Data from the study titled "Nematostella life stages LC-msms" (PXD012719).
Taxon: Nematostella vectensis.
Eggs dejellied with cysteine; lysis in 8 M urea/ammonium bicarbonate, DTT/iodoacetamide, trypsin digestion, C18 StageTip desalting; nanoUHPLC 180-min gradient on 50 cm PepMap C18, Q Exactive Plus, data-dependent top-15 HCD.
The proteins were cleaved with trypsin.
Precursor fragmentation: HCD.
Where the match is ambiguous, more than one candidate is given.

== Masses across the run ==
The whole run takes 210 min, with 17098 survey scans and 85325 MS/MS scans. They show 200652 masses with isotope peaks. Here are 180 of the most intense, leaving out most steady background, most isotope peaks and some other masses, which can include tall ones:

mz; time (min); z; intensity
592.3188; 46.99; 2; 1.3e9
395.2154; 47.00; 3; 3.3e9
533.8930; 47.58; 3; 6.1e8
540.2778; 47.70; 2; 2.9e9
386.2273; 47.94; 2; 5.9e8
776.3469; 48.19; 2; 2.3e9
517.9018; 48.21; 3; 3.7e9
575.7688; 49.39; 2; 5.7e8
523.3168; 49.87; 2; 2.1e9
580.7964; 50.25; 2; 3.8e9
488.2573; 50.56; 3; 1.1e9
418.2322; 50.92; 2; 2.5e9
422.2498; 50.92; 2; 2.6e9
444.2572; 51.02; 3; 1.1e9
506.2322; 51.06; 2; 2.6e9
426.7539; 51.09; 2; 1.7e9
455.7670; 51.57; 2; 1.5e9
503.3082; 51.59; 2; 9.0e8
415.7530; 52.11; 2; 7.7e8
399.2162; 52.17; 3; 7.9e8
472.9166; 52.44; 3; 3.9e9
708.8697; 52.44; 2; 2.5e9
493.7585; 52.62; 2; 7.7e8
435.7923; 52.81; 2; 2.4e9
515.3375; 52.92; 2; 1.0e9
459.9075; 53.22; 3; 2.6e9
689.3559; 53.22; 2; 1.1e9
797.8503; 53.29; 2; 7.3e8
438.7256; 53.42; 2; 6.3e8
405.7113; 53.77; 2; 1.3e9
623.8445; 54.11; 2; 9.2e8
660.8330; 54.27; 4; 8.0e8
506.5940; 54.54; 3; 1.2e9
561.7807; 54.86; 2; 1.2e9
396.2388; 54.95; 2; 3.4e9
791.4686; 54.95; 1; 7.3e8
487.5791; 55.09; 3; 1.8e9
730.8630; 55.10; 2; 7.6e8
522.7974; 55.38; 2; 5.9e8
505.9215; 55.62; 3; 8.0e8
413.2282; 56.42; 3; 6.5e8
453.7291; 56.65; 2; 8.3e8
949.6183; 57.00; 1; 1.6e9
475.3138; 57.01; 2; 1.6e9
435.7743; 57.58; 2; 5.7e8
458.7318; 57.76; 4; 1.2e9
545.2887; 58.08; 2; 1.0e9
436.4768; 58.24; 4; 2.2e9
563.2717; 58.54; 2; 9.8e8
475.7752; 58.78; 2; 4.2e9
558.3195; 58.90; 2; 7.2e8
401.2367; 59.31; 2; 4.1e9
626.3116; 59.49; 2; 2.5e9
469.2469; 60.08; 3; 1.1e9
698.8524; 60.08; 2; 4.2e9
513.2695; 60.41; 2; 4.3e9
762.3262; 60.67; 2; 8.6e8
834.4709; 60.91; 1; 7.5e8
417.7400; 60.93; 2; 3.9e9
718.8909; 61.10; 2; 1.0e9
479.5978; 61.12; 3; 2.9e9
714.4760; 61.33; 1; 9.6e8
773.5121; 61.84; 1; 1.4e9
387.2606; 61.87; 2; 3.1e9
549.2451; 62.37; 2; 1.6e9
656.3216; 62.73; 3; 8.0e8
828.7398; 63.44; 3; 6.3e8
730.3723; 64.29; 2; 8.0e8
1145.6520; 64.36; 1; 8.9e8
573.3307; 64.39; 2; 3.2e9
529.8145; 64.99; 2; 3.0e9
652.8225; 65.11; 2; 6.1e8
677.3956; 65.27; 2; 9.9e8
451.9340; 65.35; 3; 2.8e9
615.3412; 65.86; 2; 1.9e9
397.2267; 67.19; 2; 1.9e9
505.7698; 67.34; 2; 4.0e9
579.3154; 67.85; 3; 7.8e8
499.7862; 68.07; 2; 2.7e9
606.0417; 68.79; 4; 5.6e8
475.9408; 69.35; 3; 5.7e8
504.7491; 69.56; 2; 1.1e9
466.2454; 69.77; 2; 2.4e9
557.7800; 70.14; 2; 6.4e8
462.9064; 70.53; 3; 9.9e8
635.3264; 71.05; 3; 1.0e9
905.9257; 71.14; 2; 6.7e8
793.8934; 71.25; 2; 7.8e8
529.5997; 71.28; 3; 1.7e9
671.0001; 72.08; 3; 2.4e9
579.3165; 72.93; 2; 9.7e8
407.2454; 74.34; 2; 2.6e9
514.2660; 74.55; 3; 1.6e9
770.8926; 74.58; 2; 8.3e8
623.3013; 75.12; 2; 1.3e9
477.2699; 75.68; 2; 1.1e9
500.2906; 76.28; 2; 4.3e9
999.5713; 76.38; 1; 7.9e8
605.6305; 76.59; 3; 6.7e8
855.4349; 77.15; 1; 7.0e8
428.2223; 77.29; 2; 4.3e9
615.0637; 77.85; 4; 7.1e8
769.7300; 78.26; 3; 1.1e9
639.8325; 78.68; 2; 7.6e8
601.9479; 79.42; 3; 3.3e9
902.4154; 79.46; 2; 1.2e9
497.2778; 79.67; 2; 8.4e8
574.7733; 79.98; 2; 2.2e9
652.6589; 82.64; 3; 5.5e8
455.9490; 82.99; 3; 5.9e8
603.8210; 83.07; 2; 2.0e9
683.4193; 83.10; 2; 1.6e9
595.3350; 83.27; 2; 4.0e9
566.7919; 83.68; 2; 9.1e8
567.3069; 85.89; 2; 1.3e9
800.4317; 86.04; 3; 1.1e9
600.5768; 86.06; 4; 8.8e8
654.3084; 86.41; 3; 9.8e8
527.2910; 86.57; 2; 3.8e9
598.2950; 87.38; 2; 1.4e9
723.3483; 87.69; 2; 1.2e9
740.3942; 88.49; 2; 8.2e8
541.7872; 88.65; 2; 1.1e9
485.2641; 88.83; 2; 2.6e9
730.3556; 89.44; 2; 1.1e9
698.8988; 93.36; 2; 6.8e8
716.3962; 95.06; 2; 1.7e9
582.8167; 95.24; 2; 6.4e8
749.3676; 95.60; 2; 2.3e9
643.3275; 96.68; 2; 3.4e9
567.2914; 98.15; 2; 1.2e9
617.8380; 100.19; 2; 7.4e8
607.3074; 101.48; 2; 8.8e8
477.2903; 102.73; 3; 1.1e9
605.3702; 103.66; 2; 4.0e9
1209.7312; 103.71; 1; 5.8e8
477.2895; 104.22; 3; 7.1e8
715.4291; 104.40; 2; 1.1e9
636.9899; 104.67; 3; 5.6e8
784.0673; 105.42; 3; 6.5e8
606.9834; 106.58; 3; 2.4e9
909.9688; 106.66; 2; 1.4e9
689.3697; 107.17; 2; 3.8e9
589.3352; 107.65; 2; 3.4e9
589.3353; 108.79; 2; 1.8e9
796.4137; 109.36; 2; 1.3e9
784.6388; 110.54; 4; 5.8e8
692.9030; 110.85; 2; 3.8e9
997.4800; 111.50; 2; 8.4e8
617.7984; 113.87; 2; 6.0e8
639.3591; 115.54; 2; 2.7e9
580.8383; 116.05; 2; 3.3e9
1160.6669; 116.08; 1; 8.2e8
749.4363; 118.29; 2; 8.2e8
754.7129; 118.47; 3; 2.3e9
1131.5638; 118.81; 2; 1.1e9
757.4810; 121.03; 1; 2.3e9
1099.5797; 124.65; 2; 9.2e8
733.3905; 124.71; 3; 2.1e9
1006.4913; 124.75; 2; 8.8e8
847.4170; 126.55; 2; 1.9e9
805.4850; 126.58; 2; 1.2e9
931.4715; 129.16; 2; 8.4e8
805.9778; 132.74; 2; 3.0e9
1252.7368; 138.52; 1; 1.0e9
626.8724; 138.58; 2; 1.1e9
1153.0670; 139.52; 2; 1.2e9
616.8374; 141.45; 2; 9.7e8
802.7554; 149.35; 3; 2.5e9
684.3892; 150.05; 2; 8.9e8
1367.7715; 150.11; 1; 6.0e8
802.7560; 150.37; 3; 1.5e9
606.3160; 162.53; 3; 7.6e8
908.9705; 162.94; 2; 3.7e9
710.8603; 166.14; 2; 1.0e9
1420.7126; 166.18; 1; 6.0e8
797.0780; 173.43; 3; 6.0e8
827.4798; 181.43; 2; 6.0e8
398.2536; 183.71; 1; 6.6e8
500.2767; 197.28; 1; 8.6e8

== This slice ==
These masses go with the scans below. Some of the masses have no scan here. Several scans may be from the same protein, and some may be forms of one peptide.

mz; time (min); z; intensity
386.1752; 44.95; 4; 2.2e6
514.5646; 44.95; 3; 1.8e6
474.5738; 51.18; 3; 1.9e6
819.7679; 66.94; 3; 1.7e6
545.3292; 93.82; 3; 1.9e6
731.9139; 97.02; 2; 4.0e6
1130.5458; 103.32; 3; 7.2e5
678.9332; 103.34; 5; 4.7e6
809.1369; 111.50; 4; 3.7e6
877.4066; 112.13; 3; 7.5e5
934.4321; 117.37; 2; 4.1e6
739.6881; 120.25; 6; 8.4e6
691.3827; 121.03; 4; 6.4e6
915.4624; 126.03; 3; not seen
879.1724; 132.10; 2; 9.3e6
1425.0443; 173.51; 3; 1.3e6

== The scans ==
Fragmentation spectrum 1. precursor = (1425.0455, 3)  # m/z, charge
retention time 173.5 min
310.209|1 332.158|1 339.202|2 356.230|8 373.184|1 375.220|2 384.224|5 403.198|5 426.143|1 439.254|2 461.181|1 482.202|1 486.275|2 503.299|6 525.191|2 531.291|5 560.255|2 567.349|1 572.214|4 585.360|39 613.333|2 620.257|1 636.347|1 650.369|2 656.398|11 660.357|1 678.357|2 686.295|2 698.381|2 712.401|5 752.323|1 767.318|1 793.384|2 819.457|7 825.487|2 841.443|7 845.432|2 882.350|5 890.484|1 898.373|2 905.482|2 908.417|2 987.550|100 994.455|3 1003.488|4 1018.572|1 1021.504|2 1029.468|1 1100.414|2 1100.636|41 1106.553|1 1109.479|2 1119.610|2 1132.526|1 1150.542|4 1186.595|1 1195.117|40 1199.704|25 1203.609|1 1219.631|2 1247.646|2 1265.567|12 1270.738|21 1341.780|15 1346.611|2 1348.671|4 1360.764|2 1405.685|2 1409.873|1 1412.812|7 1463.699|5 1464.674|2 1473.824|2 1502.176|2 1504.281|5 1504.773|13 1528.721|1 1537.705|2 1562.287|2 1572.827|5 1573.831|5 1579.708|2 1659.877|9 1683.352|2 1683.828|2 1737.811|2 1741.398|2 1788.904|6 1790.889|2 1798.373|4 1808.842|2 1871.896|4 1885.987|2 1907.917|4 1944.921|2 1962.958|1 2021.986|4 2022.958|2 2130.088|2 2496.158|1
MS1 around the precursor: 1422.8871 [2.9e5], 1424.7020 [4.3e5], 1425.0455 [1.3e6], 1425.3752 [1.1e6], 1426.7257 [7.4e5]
Candidate peptides:
1. GVGGIFFDDLEDPTEEKLFNFLESCAEAVIPAYAPIVEK (90%)
Protein: coproporphyrinogen oxidase (NEMVEDRAFT_v1g229388, A7S4S5)
Fragment annotation: {"y9": 987.550, "y10": 1100.636, "y5": 585.360, "y11": 1199.704, "y12": 1270.738, "y27²⁺": 1504.773, "b12": 1265.567, "y6": 656.398, "a5": 356.230, "y7": 819.457, "a6": 503.299, "b5": 384.224, "int PAYA": 403.198, "y15": 1573.831, "b6": 531.291, "b10-H2O": 1003.488, "y32²⁺": 1798.373, "b11": 1150.542, "y33²⁺": 1871.896, "y36-NH3²⁺": 2021.986, "int PAYAPI": 613.333, "b8": 793.384, "b9": 908.417, "b7": 678.357, "b28²⁺": 1537.705, "y28²⁺": 1562.287, "b10": 1021.504, "b18-H2O": 1944.921, "y3": 375.220, "int PIVE": 439.254, "a7": 650.369, "y30²⁺": 1683.352, "b27²⁺": 1502.176, "b18": 1962.958, "y22-H2O²⁺": 1203.609, "b11-H2O": 1132.526, "b7-H2O": 660.357, "int PAY": 332.158, "y5-H2O": 567.349}

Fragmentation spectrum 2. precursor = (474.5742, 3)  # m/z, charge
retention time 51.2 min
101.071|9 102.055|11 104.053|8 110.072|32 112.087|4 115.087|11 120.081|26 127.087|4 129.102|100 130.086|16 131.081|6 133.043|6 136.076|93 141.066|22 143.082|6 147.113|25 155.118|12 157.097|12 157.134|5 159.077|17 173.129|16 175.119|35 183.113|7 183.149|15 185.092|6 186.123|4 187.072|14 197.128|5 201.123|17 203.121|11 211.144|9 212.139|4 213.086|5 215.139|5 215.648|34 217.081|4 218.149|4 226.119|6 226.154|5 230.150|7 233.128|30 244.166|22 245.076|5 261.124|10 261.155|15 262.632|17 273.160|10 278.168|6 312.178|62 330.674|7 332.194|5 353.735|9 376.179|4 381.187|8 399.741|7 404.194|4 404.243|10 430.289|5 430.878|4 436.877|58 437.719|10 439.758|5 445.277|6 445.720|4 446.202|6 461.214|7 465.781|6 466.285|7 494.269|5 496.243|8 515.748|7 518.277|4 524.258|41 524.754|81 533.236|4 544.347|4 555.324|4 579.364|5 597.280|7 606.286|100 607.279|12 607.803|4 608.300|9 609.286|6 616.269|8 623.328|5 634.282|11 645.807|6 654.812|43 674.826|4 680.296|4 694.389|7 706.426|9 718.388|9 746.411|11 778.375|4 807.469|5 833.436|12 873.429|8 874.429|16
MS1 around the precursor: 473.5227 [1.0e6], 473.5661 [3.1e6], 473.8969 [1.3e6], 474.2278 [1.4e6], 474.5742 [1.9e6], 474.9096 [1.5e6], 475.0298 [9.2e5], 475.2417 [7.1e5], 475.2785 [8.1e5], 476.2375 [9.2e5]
Candidate peptides:
1. LPYGTTEDDVRR (99%)
Protein: RRM domain-containing protein (NEMVEDRAFT_v1g108976, A7S8T7)
Fragment annotation: {"y10²⁺": 606.286, "immonium Y": 136.076, "y9²⁺": 524.754, "y11³⁺": 436.877, "y11²⁺": 654.812, "y1": 175.119, "y3²⁺": 215.648, "a2": 183.149, "immonium E": 102.055, "y4²⁺": 273.160, "b2": 211.144, "y8²⁺": 496.243, "y9-H2O²⁺": 515.748, "y10-H2O²⁺": 597.280, "y5²⁺": 330.674, "y11-H2O²⁺": 645.807, "y3": 430.289, "immonium R-NH3": 112.087, "y7²⁺": 445.720}

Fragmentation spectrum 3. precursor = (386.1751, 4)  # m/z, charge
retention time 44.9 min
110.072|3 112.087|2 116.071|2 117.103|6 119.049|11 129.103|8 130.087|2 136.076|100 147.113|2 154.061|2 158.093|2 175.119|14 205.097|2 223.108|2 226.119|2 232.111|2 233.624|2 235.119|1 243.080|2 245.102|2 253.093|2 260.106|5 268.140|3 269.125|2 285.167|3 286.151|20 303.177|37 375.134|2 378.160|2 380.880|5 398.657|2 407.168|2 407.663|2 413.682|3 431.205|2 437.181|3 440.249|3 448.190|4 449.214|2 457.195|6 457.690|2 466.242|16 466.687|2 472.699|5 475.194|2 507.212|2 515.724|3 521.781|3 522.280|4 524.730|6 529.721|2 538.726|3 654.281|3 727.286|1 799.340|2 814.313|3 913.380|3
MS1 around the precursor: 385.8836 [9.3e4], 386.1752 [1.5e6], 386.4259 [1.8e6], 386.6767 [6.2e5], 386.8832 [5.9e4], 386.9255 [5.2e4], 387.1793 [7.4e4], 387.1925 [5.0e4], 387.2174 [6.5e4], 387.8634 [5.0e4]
Candidate peptides:
1. VC(+57.02)DKHDASYYQR (99%)
Protein: coproporphyrinogen oxidase (NEMVEDRAFT_v1g229388, A7S4S5)
Fragment annotation: {"immonium Y": 136.076, "y2": 303.177, "y2-NH3": 286.151, "y3": 466.242, "y1": 175.119, "b8²⁺": 457.195, "b2": 260.106, "b8-H2O²⁺": 448.190, "b8": 913.380, "immonium H": 110.072, "b9²⁺": 538.726, "b7²⁺": 413.682, "y2-H2O": 285.167, "b6²⁺": 378.160, "y3²⁺": 233.624, "a2": 232.111, "y3-NH3": 449.214, "b9-H2O²⁺": 529.721, "immonium R-NH3": 112.087, "int HD": 253.093, "y1-NH3": 158.093, "b3": 375.134}

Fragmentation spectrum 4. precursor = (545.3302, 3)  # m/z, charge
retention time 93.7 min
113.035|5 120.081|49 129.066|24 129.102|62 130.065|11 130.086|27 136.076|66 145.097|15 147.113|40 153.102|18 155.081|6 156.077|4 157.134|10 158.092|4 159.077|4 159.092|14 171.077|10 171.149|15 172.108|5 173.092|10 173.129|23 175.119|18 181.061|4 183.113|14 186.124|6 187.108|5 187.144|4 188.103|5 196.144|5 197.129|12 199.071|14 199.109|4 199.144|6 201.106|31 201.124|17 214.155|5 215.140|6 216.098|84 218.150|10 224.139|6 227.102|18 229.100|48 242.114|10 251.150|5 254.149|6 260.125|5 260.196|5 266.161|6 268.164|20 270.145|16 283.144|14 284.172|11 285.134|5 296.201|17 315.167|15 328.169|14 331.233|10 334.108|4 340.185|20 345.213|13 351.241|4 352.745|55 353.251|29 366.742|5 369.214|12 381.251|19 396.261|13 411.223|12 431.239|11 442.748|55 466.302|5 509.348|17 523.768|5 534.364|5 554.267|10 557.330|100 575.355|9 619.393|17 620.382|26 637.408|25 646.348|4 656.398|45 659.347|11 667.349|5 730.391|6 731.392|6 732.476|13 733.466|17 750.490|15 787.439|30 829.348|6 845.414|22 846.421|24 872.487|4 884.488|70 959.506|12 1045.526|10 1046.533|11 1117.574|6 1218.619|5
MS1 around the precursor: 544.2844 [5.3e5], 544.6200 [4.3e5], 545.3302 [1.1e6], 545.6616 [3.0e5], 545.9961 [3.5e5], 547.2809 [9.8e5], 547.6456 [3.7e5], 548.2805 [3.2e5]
Candidate peptides:
1. QLKPGLLPMVPEIAK (99%)
Protein: DRBM domain-containing protein (NEMVEDRAFT_v1g212566, A7SHZ6)
Fragment annotation: {"y5": 557.330, "y8": 884.488, "y1-H2O": 129.102, "y8²⁺": 442.748, "y6": 656.398, "y1": 147.113, "y7": 787.439, "y1-NH3": 130.086, "b6-NH3": 620.382, "b6": 637.408, "int PGL": 268.164, "int PEI": 340.185, "int PGLL": 381.251, "b6-H2O": 619.393, "y2-NH3": 201.124, "b7-NH3": 733.466, "b7": 750.490, "int PMV": 328.169, "int LKPG": 396.261, "b7-H2O": 732.476, "int PEIA": 411.223, "y2": 218.150, "int PMVPE": 554.267, "y3": 331.233, "b5-NH3²⁺": 254.149, "b2-H2O": 224.139, "a2": 214.155, "int PMVPEI": 667.349, "b7-H2O²⁺": 366.742}

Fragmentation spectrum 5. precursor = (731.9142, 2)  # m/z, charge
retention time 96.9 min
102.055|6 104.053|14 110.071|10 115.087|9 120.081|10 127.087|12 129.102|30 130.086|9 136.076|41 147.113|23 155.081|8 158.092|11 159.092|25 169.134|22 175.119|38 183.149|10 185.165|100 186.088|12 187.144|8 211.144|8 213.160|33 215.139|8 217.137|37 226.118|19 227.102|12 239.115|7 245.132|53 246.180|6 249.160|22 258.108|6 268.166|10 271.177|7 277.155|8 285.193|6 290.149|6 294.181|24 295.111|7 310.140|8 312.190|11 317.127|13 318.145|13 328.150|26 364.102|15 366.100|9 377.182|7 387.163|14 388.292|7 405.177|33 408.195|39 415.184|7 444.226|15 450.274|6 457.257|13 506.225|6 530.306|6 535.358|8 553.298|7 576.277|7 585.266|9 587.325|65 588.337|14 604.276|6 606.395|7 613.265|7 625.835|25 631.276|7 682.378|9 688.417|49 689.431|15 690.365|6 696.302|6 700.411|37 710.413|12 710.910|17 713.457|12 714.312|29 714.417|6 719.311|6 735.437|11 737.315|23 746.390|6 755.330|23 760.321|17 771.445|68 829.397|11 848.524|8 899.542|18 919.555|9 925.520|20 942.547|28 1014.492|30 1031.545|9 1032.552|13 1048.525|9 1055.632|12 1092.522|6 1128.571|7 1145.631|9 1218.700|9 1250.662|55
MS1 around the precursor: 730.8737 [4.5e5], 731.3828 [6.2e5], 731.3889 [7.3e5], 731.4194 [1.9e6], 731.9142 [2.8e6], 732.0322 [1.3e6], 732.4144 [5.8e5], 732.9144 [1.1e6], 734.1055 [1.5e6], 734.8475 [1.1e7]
Candidate peptides:
1. VISDEALEAFLKK (99%)
Protein: protein-ribulosamine 3-kinase (NEMVEDRAFT_v1g166358, A7S4K9)
Fragment annotation: {"a2": 185.165, "y11": 1250.662, "b2": 213.160, "y1-H2O": 129.102, "y11²⁺": 625.835, "y1": 147.113, "y6": 735.437, "immonium F": 120.081, "y8": 919.555, "y12²⁺": 682.378, "y1-NH3": 130.086, "y4": 535.358, "y7": 848.524, "y3": 388.292, "y5": 606.395, "immonium E": 102.055}
Probable second peptide in the scan: NAMLTQILDQSAR, charge 2, m/z 730.88; its peaks: y1 175.119, b2 186.088, b3 317.127, y5 576.277, y9 1031.545, b10 1128.571

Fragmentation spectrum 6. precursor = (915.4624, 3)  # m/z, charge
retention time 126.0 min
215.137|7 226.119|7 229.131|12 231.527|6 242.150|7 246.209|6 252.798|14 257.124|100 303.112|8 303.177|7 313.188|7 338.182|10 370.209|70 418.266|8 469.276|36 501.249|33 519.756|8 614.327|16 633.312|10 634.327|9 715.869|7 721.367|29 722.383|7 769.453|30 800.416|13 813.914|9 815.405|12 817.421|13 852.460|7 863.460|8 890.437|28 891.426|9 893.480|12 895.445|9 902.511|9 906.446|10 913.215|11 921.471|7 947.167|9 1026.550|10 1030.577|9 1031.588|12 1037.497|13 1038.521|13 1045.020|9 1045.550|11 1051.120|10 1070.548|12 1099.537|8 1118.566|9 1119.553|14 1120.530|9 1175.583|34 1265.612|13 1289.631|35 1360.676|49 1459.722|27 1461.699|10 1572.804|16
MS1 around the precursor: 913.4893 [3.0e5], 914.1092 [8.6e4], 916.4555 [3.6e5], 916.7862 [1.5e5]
Candidate peptides: unassigned

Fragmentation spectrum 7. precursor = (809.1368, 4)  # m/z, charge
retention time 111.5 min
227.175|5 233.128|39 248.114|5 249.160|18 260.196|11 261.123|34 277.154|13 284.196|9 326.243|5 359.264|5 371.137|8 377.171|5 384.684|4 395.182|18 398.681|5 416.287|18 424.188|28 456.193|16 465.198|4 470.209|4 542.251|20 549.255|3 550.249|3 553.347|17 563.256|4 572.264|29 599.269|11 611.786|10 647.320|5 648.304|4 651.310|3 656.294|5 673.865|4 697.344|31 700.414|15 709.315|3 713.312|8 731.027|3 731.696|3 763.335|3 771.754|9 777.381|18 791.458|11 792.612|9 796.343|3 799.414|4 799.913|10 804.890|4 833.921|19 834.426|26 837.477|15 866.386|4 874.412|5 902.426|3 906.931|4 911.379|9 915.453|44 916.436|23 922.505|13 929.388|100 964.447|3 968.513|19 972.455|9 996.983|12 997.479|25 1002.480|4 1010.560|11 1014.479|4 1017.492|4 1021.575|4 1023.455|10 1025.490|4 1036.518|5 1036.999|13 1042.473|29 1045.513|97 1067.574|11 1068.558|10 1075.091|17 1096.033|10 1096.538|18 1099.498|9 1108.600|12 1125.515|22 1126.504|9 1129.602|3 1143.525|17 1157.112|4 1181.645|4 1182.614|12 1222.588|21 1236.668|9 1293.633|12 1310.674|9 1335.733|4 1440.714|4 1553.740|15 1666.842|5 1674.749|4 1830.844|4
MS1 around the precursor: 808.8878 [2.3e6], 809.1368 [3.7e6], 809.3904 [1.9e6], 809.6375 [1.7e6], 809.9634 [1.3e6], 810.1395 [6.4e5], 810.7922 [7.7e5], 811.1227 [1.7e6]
Candidate peptides:
1. HAWFGGGTDLTPYYLNEQDVMHFHGVLK with an M+1 precursor (99%)
Protein: coproporphyrinogen oxidase (NEMVEDRAFT_v1g229388, A7S4S5)
Fragment annotation: {"b9": 929.388, "y17²⁺": 1045.513, "y15²⁺": 915.453, "int PY-CO": 233.128, "int PY": 261.123, "y17³⁺": 697.344, "b10": 1042.473, "b11²⁺": 572.264, "int PYY": 424.188, "y14²⁺ 13C": 834.426, "y16²⁺ 13C": 997.479, "b11-H2O": 1125.515, "b4": 542.251, "y8": 968.513, "y14²⁺": 833.921, "y4": 416.287, "int YL-CO": 249.160, "y13²⁺": 777.381, "b3": 395.182, "y18²⁺ 13C": 1096.538, "y5": 553.347, "b11": 1143.525, "b9-H2O²⁺": 456.193, "y13": 1553.740, "y7": 837.477, "y6": 700.414, "int YL": 277.154, "y17-NH3²⁺": 1036.999, "y10": 1182.614, "y16²⁺": 996.983, "y11-NH3": 1293.633, "b5": 599.269, "y9": 1067.574, "y2": 260.196, "y18²⁺": 1096.033, "b12-H2O²⁺": 611.786, "y11": 1310.674, "b9-H2O": 911.379, "b7": 713.312, "b8-H2O²⁺": 398.681, "y14": 1666.842, "b6": 656.294, "b3-H2O": 377.171, "y3": 359.264, "y11-NH3²⁺": 647.320, "b11-H2O²⁺": 563.256, "a10": 1014.479, "y15-NH3²⁺": 906.931, "b9²⁺": 465.198, "int PYYLN": 651.310, "y18³⁺": 731.027}

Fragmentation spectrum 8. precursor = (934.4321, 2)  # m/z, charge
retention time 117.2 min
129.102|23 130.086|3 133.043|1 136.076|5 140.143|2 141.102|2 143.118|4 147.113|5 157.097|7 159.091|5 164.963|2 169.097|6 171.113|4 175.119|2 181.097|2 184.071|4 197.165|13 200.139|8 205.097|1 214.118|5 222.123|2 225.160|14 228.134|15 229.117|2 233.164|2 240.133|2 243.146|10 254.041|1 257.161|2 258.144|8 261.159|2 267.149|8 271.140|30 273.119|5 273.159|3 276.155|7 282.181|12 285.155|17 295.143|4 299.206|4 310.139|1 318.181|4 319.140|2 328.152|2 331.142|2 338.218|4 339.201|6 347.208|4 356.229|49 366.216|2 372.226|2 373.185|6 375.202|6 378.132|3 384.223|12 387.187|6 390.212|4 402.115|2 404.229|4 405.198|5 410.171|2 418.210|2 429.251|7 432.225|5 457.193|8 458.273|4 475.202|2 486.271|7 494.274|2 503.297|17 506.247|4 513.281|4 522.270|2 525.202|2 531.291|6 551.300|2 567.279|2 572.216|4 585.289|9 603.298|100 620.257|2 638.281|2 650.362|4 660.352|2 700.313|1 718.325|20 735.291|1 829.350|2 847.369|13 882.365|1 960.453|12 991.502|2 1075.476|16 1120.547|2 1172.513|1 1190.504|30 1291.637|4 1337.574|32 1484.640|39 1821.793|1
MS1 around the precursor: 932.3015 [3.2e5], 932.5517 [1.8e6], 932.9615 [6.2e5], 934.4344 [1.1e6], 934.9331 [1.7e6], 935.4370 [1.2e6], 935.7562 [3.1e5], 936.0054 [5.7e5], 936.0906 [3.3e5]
Candidate peptides:
1. GVGGIFFDDLEDPTEEK (99%)
Protein: coproporphyrinogen oxidase (NEMVEDRAFT_v1g229388, A7S4S5)
Fragment annotation: {"y5": 603.298, "a5": 356.229, "y12": 1484.640, "y11": 1337.574, "y10": 1190.504, "b4": 271.140, "a2": 129.102, "y6": 718.325, "a6": 503.297, "y9": 1075.476, "int GGI": 228.134, "y7": 847.369, "b5": 384.223, "y8": 960.453, "a4": 243.146, "y5-H2O": 585.289, "int PTEE": 457.193, "int FF-CO": 267.149, "y2-H2O": 258.144, "b2": 157.097, "y2": 276.155, "b6": 531.291, "y3-H2O": 387.187, "int GGIF": 375.202, "y1": 147.113, "y3": 405.198, "b3": 214.118, "y4": 506.247, "int GI-CO": 143.118, "int FF": 295.143, "int GI": 171.113, "b6-H2O": 513.281, "int GIF": 318.181, "int FDD": 378.132, "y1-NH3": 130.086, "b5-H2O": 366.216, "int PTE": 328.152, "int IF": 261.159, "y7-H2O": 829.350, "b7-H2O": 660.352, "int FFD": 410.171, "int DL": 229.117, "int IF-CO": 233.164, "y6-H2O": 700.313, "int PTE-H2O": 310.139}

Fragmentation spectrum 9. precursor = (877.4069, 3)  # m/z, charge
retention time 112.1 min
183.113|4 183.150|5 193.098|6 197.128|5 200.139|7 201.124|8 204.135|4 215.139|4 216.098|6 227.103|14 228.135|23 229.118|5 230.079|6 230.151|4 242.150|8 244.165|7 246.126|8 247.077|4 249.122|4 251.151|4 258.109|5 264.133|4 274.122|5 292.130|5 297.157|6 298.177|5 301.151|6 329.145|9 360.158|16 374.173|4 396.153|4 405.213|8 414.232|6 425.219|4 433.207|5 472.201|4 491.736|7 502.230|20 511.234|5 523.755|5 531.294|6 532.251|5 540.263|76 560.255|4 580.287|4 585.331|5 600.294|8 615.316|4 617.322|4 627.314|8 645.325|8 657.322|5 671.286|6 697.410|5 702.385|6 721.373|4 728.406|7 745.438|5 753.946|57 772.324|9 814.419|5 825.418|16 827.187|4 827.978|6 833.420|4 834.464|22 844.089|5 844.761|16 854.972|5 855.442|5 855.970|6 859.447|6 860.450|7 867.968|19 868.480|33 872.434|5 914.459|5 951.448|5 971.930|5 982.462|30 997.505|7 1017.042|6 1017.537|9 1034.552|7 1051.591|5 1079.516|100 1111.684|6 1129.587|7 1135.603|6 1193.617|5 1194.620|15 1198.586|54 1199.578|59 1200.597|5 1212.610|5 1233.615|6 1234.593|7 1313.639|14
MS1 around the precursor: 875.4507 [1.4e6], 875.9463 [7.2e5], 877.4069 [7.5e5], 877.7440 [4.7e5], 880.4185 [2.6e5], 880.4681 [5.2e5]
Candidate peptides:
1. GTPEFLSVC(+57.02)NVSC(+57.02)VPPITC(+57.02)YGSGK with an M+1 precursor (45%)
2. GTPEFLSVC(+57.02)N(+0.98)VSC(+57.02)VPPITC(+57.02)YGSGK (5%)
A deamidated peptide is hard to tell from a heavier isotope of the unmodified one.
Protein: DRBM domain-containing protein (NEMVEDRAFT_v1g212566, A7SHZ6), if the peptide is right
Fragment annotation (top candidate): {"y10": 1079.516, "y10²⁺": 540.263, "y9": 982.462, "a3": 228.135, "y7": 772.324, "b6-H2O": 627.314, "b6": 645.325, "y9²⁺": 491.736, "y6": 671.286, "int NVS": 301.151, "y2": 204.135, "int PEF": 374.173}

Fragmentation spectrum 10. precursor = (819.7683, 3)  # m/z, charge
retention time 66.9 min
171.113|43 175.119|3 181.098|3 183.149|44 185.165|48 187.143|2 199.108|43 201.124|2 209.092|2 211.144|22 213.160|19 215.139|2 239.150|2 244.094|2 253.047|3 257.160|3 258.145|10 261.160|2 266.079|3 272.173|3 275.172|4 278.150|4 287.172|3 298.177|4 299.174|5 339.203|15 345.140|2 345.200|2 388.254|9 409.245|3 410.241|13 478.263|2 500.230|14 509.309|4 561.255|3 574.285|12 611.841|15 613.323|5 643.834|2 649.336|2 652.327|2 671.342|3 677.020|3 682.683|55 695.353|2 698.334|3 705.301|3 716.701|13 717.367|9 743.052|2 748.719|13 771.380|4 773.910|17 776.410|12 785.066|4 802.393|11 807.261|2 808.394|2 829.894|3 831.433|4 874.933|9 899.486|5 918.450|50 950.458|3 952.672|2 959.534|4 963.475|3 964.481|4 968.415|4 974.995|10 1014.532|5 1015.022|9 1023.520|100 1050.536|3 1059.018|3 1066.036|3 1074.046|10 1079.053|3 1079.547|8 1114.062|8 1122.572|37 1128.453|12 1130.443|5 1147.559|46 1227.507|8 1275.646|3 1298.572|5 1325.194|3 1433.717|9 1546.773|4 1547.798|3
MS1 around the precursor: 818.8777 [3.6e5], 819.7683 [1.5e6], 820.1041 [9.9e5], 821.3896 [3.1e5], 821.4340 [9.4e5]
Candidate peptides: no peptide assigned

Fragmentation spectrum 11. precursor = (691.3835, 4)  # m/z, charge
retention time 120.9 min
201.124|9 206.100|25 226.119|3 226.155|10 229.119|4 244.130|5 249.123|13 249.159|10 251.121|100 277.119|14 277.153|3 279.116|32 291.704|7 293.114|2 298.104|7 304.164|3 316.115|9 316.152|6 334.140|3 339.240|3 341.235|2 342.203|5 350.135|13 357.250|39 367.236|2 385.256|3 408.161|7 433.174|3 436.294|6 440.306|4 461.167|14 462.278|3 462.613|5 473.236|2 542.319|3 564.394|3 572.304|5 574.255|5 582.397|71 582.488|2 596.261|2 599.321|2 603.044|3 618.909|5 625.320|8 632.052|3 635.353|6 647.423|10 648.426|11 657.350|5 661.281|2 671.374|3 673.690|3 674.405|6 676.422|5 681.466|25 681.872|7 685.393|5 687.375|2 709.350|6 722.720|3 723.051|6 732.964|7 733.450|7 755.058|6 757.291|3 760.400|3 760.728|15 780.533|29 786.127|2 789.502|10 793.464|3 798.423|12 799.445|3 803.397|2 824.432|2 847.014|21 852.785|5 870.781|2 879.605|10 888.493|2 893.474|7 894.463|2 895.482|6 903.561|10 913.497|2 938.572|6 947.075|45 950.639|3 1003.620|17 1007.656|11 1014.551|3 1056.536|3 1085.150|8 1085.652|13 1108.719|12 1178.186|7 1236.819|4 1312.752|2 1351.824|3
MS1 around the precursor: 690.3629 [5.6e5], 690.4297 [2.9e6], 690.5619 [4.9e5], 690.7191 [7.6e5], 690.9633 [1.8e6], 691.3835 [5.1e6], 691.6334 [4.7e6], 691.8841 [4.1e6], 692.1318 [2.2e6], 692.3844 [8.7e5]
Candidate peptides:
1. MFEGEYLSLDLLDKTGAVVVPKPIK (99%)
Protein: protein-ribulosamine 3-kinase (NEMVEDRAFT_v1g166358, A7S4K9)
Fragment annotation: {"a2": 251.121, "y5": 582.397, "y18²⁺": 947.075, "y3": 357.250, "b2": 279.116, "y7": 780.533, "y6": 681.466, "y16²⁺": 847.014, "y19²⁺": 1003.620, "int FE": 277.119, "int FE-CO": 249.123, "y20²⁺ 13C": 1085.652, "int GEY": 350.135, "y11": 1108.719, "y10": 1007.656, "int YL-CO": 249.159, "y17²⁺": 903.561, "y15²⁺": 789.502, "int PK": 226.155, "y8": 879.605, "int LS": 201.124, "int EGE": 316.115, "y20²⁺": 1085.150, "b3": 408.161, "y22²⁺": 1178.186, "y14²⁺": 732.964, "y5²⁺": 291.704, "int EGE-H2O": 298.104, "int SLD": 316.152, "y18-NH3²⁺": 938.572, "int PKPI": 436.294, "y13²⁺": 676.422, "y12²⁺": 618.909, "int DK": 244.130, "int LDL": 342.203, "int LD": 229.119, "y8²⁺": 440.306, "y12": 1236.819, "b6": 757.291, "y9": 950.639, "int YL": 277.153, "y13": 1351.824, "int FEG": 334.140, "y3-H2O": 339.240, "y6²⁺": 341.235, "int EY": 293.114}

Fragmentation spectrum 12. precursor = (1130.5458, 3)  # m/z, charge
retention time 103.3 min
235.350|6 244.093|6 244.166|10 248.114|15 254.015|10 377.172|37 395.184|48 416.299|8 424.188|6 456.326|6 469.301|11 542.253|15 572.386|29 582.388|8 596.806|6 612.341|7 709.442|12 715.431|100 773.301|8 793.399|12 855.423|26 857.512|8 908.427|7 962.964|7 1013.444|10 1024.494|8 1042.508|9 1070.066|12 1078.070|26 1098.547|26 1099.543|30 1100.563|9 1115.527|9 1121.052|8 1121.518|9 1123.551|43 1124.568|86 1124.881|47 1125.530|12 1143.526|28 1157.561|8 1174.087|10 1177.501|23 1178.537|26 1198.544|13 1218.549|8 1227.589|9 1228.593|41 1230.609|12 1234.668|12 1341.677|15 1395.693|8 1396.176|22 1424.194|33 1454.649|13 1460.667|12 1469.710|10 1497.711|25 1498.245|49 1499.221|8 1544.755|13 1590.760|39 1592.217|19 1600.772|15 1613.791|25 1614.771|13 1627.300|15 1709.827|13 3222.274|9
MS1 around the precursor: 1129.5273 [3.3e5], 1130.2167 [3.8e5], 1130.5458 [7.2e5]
Candidate peptides:
1. HAWFGGGTDLTPYYLNEQDVMHFHGVLKR with an M+1 precursor (90%)
Protein: coproporphyrinogen oxidase (NEMVEDRAFT_v1g229388, A7S4S5)
Fragment annotation: {"b3": 395.184, "y18²⁺": 1123.551, "y27²⁺": 1590.760, "b3-H2O": 377.172, "y25²⁺": 1424.194, "y5": 572.386, "b11": 1143.526, "y14²⁺": 855.423, "y26²⁺": 1497.711, "b4": 542.253, "b21²⁺": 1198.544, "y14": 1709.827, "y6": 709.442, "b11-H2O": 1125.530, "y20²⁺": 1230.609, "y19²⁺": 1174.087, "a11": 1115.527, "y24²⁺": 1395.693, "y3": 416.299, "y10²⁺": 612.341, "int PYY": 424.188}

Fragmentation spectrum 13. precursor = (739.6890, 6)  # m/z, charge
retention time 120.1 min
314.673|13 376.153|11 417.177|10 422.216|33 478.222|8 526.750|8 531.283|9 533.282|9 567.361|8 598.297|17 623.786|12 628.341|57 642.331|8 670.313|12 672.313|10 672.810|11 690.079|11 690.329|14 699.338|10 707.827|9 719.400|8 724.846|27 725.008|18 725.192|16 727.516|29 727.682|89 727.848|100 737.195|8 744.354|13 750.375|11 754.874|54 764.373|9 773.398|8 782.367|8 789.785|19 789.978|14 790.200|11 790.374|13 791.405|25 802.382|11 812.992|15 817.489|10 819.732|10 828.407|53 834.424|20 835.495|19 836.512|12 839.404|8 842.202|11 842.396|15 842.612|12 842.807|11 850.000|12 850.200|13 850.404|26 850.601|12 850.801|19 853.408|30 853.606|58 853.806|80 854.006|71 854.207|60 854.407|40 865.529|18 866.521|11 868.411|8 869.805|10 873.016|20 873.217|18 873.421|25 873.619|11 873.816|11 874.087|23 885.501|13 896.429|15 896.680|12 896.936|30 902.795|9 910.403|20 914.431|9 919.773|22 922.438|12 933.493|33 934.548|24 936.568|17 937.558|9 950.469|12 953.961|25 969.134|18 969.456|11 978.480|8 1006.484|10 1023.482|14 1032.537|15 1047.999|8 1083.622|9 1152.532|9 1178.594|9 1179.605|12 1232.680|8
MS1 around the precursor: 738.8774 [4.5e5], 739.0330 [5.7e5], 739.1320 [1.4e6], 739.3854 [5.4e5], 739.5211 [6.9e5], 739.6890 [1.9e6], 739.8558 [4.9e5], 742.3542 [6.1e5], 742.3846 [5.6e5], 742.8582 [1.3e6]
Candidate peptides:
1. APGFDDRHNLYQLFHYLNHWNHFGSC(+57.02)YRPAALNIMR with an M+2 precursor (70%)
2. APGFDDRHNLYQLFHYLN(+0.98)HWNHFGSC(+57.02)YRPAALNIMR with an M+1 precursor (15%)
A deamidated peptide is hard to tell from a heavier isotope of the unmodified one.
Protein: protein-ribulosamine 3-kinase (NEMVEDRAFT_v1g166358, A7S4K9)
Fragment annotation (top candidate): {"y35⁶⁺ 13C2": 727.848, "y35⁶⁺ 13C": 727.682, "y13²⁺": 754.874, "y14²⁺": 828.407, "y15²⁺": 896.936, "y35⁶⁺": 727.516, "y16²⁺": 953.961, "y21³⁺": 874.087, "y22³⁺": 919.773, "y15³⁺": 598.297, "b20³⁺": 842.396, "y8": 885.501, "y20³⁺": 819.732, "y24³⁺": 1006.484, "y4": 533.282, "b13²⁺": 764.373, "b12²⁺": 707.827}

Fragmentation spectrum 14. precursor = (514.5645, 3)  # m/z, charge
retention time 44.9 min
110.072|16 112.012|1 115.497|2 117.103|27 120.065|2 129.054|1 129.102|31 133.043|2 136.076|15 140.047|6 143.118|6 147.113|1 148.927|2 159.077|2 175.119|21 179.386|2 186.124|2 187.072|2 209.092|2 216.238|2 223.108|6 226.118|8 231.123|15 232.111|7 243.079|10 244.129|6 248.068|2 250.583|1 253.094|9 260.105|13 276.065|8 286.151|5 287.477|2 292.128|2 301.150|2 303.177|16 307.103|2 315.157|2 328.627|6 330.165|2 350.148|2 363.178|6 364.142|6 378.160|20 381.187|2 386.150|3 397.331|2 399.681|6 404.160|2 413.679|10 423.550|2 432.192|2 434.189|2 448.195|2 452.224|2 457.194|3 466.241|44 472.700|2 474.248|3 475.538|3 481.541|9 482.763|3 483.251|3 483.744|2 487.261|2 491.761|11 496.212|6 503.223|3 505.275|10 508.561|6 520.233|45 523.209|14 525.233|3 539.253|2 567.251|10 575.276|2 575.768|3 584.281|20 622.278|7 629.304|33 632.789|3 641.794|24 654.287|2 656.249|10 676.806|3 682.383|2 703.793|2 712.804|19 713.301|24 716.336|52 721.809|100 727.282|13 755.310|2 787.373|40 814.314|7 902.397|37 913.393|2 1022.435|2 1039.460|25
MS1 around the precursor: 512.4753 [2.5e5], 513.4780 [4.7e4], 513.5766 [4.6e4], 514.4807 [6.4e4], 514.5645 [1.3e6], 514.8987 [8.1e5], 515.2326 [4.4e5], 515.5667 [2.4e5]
The same neutral mass as scan 3, at another charge and at about the same time. The peaks in common include scan 3's b2, b6²⁺, b7²⁺, b8²⁺, y1, y2 and y3.
Candidate peptides:
1. VC(+57.02)DKHDASYYQR (99%)
Protein: coproporphyrinogen oxidase (NEMVEDRAFT_v1g229388, A7S4S5)
Fragment annotation: {"y11²⁺": 721.809, "y5": 716.336, "y8²⁺": 520.233, "y3": 466.241, "y6": 787.373, "y7": 902.397, "y4": 629.304, "y8": 1039.460, "y11-NH3²⁺": 713.301, "y10²⁺": 641.794, "y1": 175.119, "b6²⁺": 378.160, "y9²⁺": 584.281, "y11-H2O²⁺": 712.804, "y2": 303.177, "immonium H": 110.072, "immonium Y": 136.076, "b2": 260.105, "b7²⁺": 413.679, "y11³⁺": 481.541, "int HD": 253.094, "int C(+57.02)D": 276.065, "b5-H2O": 622.278, "a2": 232.111, "p-H2O³⁺": 508.561, "int DK": 244.129, "int DKHD": 496.212, "y2-NH3": 286.151, "y9-NH3²⁺": 575.768, "y10-H2O²⁺": 632.789, "b4": 503.223, "b8²⁺": 457.194, "int DKH": 381.187, "int AS": 159.077, "int C(+57.02)DK": 404.160, "y9-H2O²⁺": 575.276, "int DA": 187.072, "y8-NH3": 1022.435, "immonium C(cam)": 133.043, "int KHDA": 452.224, "b6": 755.310, "int YQ": 292.128, "y4²⁺": 315.157, "int C(+57.02)D-CO": 248.068}

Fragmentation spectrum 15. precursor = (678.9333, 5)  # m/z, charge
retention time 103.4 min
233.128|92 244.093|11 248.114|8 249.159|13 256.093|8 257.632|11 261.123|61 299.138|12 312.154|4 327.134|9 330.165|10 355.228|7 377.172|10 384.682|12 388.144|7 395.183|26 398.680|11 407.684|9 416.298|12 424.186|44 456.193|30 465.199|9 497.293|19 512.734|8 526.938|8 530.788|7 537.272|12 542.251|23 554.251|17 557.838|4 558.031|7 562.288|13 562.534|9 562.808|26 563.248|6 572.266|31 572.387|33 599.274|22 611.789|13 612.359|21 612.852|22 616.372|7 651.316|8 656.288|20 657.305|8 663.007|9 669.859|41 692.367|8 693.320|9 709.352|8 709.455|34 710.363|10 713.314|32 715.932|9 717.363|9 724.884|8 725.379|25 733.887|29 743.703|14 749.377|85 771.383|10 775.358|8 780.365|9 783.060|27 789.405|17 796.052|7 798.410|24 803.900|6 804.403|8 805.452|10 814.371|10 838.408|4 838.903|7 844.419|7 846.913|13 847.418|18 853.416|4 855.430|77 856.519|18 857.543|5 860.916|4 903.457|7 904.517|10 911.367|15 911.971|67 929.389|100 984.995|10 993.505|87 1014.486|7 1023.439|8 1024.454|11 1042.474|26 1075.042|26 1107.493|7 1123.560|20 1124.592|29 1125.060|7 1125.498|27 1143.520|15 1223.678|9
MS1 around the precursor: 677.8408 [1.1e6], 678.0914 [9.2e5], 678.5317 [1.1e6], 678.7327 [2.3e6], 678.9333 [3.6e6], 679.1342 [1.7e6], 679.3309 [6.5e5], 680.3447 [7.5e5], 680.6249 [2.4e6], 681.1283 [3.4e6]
Candidate peptides:
1. HAWFGGGTDLTPYYLNEQDVMHFHGVLKR with an M+2 precursor (99%)
Protein: coproporphyrinogen oxidase (NEMVEDRAFT_v1g229388, A7S4S5)
Fragment annotation: {"b9": 929.389, "int PY-CO": 233.128, "y16²⁺": 993.505, "y18³⁺": 749.377, "y14²⁺": 855.430, "y15²⁺": 911.971, "int PY": 261.123, "int PYY": 424.186, "y11²⁺": 669.859, "y5": 572.387, "b7": 713.314, "b11²⁺": 572.266, "b9-H2O²⁺": 456.193, "y12²⁺": 733.887, "y19³⁺": 783.060, "y9²⁺": 562.808, "y17²⁺": 1075.042, "b3": 395.183, "b10": 1042.474, "y12-NH3²⁺": 725.379, "y13²⁺": 798.410, "b4": 542.251, "b5": 599.274, "y18²⁺": 1123.560, "b6": 656.288, "y8²⁺": 497.293, "y7": 856.519, "y14-NH3²⁺ 13C": 847.418, "y13-H2O²⁺": 789.405, "b11": 1143.520, "b12-H2O²⁺": 611.789, "y14-NH3²⁺": 846.913, "int PYYL": 537.272, "int YY-CO": 299.138, "y3": 416.298, "b8-H2O²⁺": 398.680, "b10-H2O": 1024.454, "int NE": 244.093, "y16-NH3²⁺": 984.995, "b8": 814.371, "b3-H2O": 377.172, "int TDL": 330.165, "b13-H2O²⁺": 693.320, "b8²⁺": 407.684, "y10": 1223.678, "b9²⁺": 465.199, "int YY": 327.134, "int PYYLN": 651.316, "y12-H2O²⁺": 724.884, "b10-H2O²⁺": 512.734, "a10": 1014.486, "y15-NH3²⁺": 903.457, "y6²⁺": 355.228, "int TDL-H2O": 312.154}

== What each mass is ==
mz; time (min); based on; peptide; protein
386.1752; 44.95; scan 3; VC(+57.02)DKHDASYYQR; coproporphyrinogen oxidase (A7S4S5)
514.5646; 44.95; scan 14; VC(+57.02)DKHDASYYQR; coproporphyrinogen oxidase (A7S4S5)
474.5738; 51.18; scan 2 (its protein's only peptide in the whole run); LPYGTTEDDVRR; RRM domain-containing protein (A7S8T7) (rests on one peptide)
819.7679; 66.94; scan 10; unknown; -
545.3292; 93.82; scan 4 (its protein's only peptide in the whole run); QLKPGLLPMVPEIAK; DRBM domain-containing protein (A7SHZ6) (rests on one peptide)
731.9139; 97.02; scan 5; VISDEALEAFLKK; protein-ribulosamine 3-kinase (A7S4K9)
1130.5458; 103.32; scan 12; HAWFGGGTDLTPYYLNEQDVMHFHGVLKR with an M+1 precursor; coproporphyrinogen oxidase (A7S4S5)
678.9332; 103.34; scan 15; HAWFGGGTDLTPYYLNEQDVMHFHGVLKR with an M+2 precursor; coproporphyrinogen oxidase (A7S4S5)
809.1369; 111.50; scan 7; HAWFGGGTDLTPYYLNEQDVMHFHGVLK with an M+1 precursor; coproporphyrinogen oxidase (A7S4S5)
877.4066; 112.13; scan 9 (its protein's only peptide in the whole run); GTPEFLSVC(+57.02)NVSC(+57.02)VPPITC(+57.02)YGSGK with an M+1 precursor (only a guess); DRBM domain-containing protein (A7SHZ6), if the peptide is right (rests on one peptide)
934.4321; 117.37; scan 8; GVGGIFFDDLEDPTEEK; coproporphyrinogen oxidase (A7S4S5)
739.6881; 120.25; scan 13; APGFDDRHNLYQLFHYLNHWNHFGSC(+57.02)YRPAALNIMR with an M+2 precursor (uncertain); protein-ribulosamine 3-kinase (A7S4K9)
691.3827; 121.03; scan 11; MFEGEYLSLDLLDKTGAVVVPKPIK; protein-ribulosamine 3-kinase (A7S4K9)
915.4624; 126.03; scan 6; unknown; -
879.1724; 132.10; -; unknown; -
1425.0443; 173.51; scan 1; GVGGIFFDDLEDPTEEKLFNFLESCAEAVIPAYAPIVEK; coproporphyrinogen oxidase (A7S4S5)

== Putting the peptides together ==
- Scans 1, 3, 7, 8, 12, 14 and 15: 5 peptides of coproporphyrinogen oxidase (NEMVEDRAFT_v1g229388, A7S4S5). These scans cover residues 141-181 and 200-238 of its 321 residues.
- Scans 5, 11 and 13: 3 peptides of protein-ribulosamine 3-kinase (NEMVEDRAFT_v1g166358, A7S4K9). These scans cover residues 4-16, 60-84 and 266-301 of its 306 residues.